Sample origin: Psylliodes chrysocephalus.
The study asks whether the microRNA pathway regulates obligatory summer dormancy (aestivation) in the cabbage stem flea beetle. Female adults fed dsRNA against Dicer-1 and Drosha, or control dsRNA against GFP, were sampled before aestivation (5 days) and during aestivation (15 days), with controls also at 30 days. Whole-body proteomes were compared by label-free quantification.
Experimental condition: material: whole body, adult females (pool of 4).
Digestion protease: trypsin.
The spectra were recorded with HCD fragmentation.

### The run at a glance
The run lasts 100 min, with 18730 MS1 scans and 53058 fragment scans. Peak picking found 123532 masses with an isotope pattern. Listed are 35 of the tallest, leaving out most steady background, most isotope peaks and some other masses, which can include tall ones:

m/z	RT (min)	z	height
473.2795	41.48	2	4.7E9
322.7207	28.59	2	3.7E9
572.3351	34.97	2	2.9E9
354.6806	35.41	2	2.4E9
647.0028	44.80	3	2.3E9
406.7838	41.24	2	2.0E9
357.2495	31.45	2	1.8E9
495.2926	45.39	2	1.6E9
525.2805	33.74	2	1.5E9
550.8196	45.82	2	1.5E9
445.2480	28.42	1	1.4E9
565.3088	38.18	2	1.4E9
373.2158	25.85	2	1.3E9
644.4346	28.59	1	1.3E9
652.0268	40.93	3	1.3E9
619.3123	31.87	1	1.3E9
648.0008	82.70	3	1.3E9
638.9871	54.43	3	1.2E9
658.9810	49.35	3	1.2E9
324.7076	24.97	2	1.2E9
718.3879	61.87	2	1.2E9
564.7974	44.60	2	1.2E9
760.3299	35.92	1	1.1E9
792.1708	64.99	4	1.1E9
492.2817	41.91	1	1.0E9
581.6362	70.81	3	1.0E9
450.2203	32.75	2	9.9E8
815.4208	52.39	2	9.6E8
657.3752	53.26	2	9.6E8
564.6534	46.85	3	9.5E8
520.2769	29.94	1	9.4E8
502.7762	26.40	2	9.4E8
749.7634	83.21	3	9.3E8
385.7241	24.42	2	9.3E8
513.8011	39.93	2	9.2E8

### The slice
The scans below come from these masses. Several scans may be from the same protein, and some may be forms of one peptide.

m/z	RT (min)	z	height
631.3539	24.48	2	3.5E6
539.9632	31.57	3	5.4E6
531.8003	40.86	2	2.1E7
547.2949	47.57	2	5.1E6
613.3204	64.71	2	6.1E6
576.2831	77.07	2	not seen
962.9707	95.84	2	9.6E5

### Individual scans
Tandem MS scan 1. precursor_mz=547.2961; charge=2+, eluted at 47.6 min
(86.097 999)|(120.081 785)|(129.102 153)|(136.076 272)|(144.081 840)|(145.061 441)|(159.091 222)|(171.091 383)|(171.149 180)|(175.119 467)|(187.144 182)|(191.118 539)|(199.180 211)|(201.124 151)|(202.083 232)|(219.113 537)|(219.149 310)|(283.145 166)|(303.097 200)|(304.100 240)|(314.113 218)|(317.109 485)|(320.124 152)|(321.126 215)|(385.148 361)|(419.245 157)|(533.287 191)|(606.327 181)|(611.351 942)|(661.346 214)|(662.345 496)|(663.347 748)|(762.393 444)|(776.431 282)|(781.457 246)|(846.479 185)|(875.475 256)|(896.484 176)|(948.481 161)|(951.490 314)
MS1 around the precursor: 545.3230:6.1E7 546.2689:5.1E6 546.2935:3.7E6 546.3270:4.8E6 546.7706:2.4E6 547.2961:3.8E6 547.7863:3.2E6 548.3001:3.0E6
Rank 1: AFLTQLMNR (confident)
Protein: Splicing factor 3A subunit 1 (PSYICH_LOCUS733, A0A9P0G7E9)
Ion assignments: immonium L/I = 86.097 | immonium F = 120.081 | a(2) = 191.118 | b(2) = 219.113 | y(1) = 175.119 | y(6) = 762.393 | y(7) = 875.475 | y(5) = 661.346 | y(4) = 533.287

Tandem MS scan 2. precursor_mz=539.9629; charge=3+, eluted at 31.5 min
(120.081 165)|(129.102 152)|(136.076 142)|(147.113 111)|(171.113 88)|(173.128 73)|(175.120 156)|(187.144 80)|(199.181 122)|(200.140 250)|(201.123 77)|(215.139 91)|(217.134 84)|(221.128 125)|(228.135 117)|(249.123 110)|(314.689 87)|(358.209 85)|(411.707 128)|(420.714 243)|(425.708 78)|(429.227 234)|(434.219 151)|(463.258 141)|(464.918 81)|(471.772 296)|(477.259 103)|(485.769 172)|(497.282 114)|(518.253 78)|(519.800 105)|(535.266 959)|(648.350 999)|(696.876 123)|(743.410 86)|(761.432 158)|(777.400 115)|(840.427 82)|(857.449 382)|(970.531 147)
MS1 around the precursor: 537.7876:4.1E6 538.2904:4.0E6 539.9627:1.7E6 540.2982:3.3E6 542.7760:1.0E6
Rank 1: KREELSNILTQMR (confident)
Protein: 60S ribosomal protein L36 (PSYICH_LOCUS12552, A0A9P0D9F5)
Ion assignments: y(5) = 648.350 | y(4) = 535.266 | b(7) = 857.449 | internal NI-CO = 200.140 | b(7)-NH3(2+) = 420.714 | b(7)(2+) = 429.227 | b(8)(2+) = 485.769 | y(6) = 761.432 | y(1) = 175.120 | y(3) = 434.219 | b(8) = 970.531 | internal NI = 228.135 | b(8)-NH3(2+) = 477.259 | internal LT = 215.139 | b(6) = 743.410 | b(7)-NH3 = 840.427 | internal LT-CO = 187.144 | internal LS = 201.123 | internal LS-CO = 173.128

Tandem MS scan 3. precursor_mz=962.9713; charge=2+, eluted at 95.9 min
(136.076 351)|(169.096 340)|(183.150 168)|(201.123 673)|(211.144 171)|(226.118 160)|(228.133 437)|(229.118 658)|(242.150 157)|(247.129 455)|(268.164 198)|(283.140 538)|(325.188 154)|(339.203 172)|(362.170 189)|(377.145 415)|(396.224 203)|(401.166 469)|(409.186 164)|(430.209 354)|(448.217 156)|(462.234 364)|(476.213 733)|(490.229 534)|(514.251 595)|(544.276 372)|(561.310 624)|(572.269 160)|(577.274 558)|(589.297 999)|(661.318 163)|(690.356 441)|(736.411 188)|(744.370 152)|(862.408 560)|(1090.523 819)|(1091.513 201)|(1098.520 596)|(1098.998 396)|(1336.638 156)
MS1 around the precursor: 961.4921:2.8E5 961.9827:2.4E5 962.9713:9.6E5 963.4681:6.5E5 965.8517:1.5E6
Rank 1: VFDNIPANFFLGDLDLD (probable)
Protein: Uncharacterized protein (PSYICH_LOCUS6414, A0A9P0CW44)
Ion assignments: b(5) = 589.297 | b(4) = 476.213 | y(2)-H2O = 229.118 | internal PANFF = 577.274 | internal PAN = 283.140 | internal FDNI = 490.229 | internal GDLD = 401.166 | y(2) = 247.129 | internal PANFFL = 690.356 | internal FDN = 377.145 | internal PANF = 430.209 | internal NIPA = 396.224 | b(3) = 362.170 | internal NFF = 409.186 | b(5)-NH3 = 572.269 | a(4) = 448.217 | y(12) = 1336.638 | internal NIP = 325.188

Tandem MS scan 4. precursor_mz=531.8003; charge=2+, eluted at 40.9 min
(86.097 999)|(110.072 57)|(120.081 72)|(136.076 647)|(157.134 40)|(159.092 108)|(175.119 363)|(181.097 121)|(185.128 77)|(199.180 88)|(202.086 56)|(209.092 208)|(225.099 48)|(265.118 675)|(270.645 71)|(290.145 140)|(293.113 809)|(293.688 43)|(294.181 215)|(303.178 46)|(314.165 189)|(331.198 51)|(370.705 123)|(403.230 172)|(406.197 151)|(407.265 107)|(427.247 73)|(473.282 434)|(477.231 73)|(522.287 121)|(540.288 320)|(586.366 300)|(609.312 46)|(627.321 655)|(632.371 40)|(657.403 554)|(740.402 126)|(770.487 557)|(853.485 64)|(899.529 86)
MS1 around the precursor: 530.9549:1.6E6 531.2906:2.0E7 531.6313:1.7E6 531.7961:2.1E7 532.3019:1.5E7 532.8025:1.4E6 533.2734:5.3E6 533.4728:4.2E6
Rank 1: YEIAIGLQR (confident)
Protein: 60S ribosomal protein L36 (PSYICH_LOCUS12552, A0A9P0D9F5)
Ion assignments: immonium L/I = 86.097 | b(2) = 293.113 | a(2) = 265.118 | immonium Y = 136.076 | y(7) = 770.487 | y(6) = 657.403 | y(4) = 473.282 | y(1) = 175.119 | y(5) = 586.366 | b(3) = 406.197 | y(8) = 899.529 | internal IA = 185.128 | b(4) = 477.231 | y(2) = 303.178 | y(5)(2+) = 293.688 | internal IA-CO = 157.134

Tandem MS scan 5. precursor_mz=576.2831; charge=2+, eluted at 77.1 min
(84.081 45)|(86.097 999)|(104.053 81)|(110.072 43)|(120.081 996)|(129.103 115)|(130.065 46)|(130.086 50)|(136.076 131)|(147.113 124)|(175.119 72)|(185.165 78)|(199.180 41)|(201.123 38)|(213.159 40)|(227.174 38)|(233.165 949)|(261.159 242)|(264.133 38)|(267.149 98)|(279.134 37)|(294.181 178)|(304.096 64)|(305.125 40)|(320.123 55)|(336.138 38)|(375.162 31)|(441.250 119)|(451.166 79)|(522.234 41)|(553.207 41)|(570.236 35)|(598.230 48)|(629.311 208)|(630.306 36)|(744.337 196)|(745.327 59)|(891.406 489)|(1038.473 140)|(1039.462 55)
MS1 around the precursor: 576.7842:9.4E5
Rank 1: LFFDGMFFK (confident)
Protein: Splicing factor 3A subunit 1 (PSYICH_LOCUS733, A0A9P0G7E9)
Ion assignments: immonium L/I = 86.097 | immonium F = 120.081 | a(2) = 233.165 | y(7) = 891.406 | b(2) = 261.159 | y(5) = 629.311 | y(6) = 744.337 | y(2) = 294.181 | y(8) = 1038.473 | y(1) = 147.113 | y(3) = 441.250 | y(1)-H2O = 129.103 | immonium M = 104.053 | internal FDGM = 451.166 | internal DGM = 304.096 | internal FDG = 320.123 | y(1)-NH3 = 130.086 | immonium K-NH3 = 84.081 | internal GMF = 336.138

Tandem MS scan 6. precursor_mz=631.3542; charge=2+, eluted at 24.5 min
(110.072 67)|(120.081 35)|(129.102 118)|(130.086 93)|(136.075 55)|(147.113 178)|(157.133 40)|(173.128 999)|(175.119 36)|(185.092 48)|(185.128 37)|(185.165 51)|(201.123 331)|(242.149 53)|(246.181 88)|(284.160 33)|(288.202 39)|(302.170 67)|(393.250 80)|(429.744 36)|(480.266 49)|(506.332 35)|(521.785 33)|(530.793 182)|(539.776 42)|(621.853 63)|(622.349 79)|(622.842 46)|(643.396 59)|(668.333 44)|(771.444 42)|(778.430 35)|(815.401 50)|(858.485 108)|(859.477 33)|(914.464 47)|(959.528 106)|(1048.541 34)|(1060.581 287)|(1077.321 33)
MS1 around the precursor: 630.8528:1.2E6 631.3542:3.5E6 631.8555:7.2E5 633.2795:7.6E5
Rank 1: SITTSQHLFVK selected as M+1 (confident)
Protein: Sushi domain-containing protein (PSYICH_LOCUS70, A0A9P0CID1)
Ion assignments: a(2) = 173.128 | b(2) = 201.123 | y(9) = 1060.581 | y(9)(2+) = 530.793 | y(1) = 147.113 | y(1)-H2O = 129.102 | y(7) = 858.485 | y(8) = 959.528 | y(1)-NH3 = 130.086 | y(2) = 246.181 | y(3) = 393.250 | prec-H2O(2+) M+1 = 622.349 | b(3) = 302.170 | immonium H = 110.072 | prec-H2O(2+) = 621.853 | y(5) = 643.396 | y(8)(2+) = 480.266 | y(6) = 771.444 | y(7)(2+) = 429.744 | immonium F = 120.081 | y(4) = 506.332 | b(3)-H2O = 284.160 | y(9)-H2O(2+) = 521.785

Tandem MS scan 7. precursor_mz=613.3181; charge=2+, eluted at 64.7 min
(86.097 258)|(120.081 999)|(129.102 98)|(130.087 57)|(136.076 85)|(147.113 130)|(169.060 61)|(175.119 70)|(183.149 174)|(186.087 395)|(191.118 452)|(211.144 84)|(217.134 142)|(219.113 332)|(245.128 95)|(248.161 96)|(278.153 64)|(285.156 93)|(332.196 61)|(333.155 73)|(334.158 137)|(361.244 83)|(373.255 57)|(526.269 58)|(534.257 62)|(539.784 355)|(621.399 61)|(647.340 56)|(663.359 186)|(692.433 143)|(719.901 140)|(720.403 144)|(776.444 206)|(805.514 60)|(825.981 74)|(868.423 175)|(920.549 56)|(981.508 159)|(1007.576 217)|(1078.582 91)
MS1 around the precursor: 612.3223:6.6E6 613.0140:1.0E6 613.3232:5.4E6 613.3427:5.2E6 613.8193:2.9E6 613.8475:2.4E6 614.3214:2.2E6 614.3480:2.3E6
Rank 1: FPLDQVFTMK (confident)
Protein: Protein kinase C (PSYICH_LOCUS7979, A0A9P0CYZ8)
Ion assignments: immonium F = 120.081 | y(9)(2+) = 539.784 | immonium L/I = 86.097 | y(7) = 868.423 | internal PL-CO = 183.149 | y(8) = 981.508 | a(2) = 217.134 | y(1) = 147.113 | y(1)-H2O = 129.102 | b(2) = 245.128 | internal PL = 211.144 | y(2) = 278.153 | y(4) = 526.269 | y(1)-NH3 = 130.087
Likely interfering peptide: FASDIAFLITK/2 at m/z 613.35, with b(2) = 219.113 | y(2) = 248.161 | y(3) = 361.244 | b(5) = 534.257 | y(5) = 621.399 | y(6) = 692.433 | y(7) = 805.514 | y(8) = 920.549 | y(9) = 1007.576

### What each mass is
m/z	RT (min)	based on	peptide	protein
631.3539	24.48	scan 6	SITTSQHLFVK selected as M+1	Sushi domain-containing protein (A0A9P0CID1)
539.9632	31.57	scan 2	KREELSNILTQMR	60S ribosomal protein L36 (A0A9P0D9F5)
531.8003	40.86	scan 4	YEIAIGLQR	60S ribosomal protein L36 (A0A9P0D9F5)
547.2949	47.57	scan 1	AFLTQLMNR	Splicing factor 3A subunit 1 (A0A9P0G7E9)
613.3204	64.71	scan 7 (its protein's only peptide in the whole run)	FPLDQVFTMK	Protein kinase C (A0A9P0CYZ8) (rests on one peptide)
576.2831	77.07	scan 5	LFFDGMFFK	Splicing factor 3A subunit 1 (A0A9P0G7E9)
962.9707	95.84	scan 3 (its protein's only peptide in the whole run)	VFDNIPANFFLGDLDLD	Uncharacterized protein (A0A9P0CW44) (rests on one peptide)

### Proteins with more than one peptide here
- Scans 1 and 5: 2 peptides of Splicing factor 3A subunit 1 (PSYICH_LOCUS733, A0A9P0G7E9). These scans cover residues 162-170 and 725-733 of its 761 residues.
- Scans 2 and 4: 2 peptides of 60S ribosomal protein L36 (PSYICH_LOCUS12552, A0A9P0D9F5). These scans cover residues 5-13 and 91-103 of its 110 residues.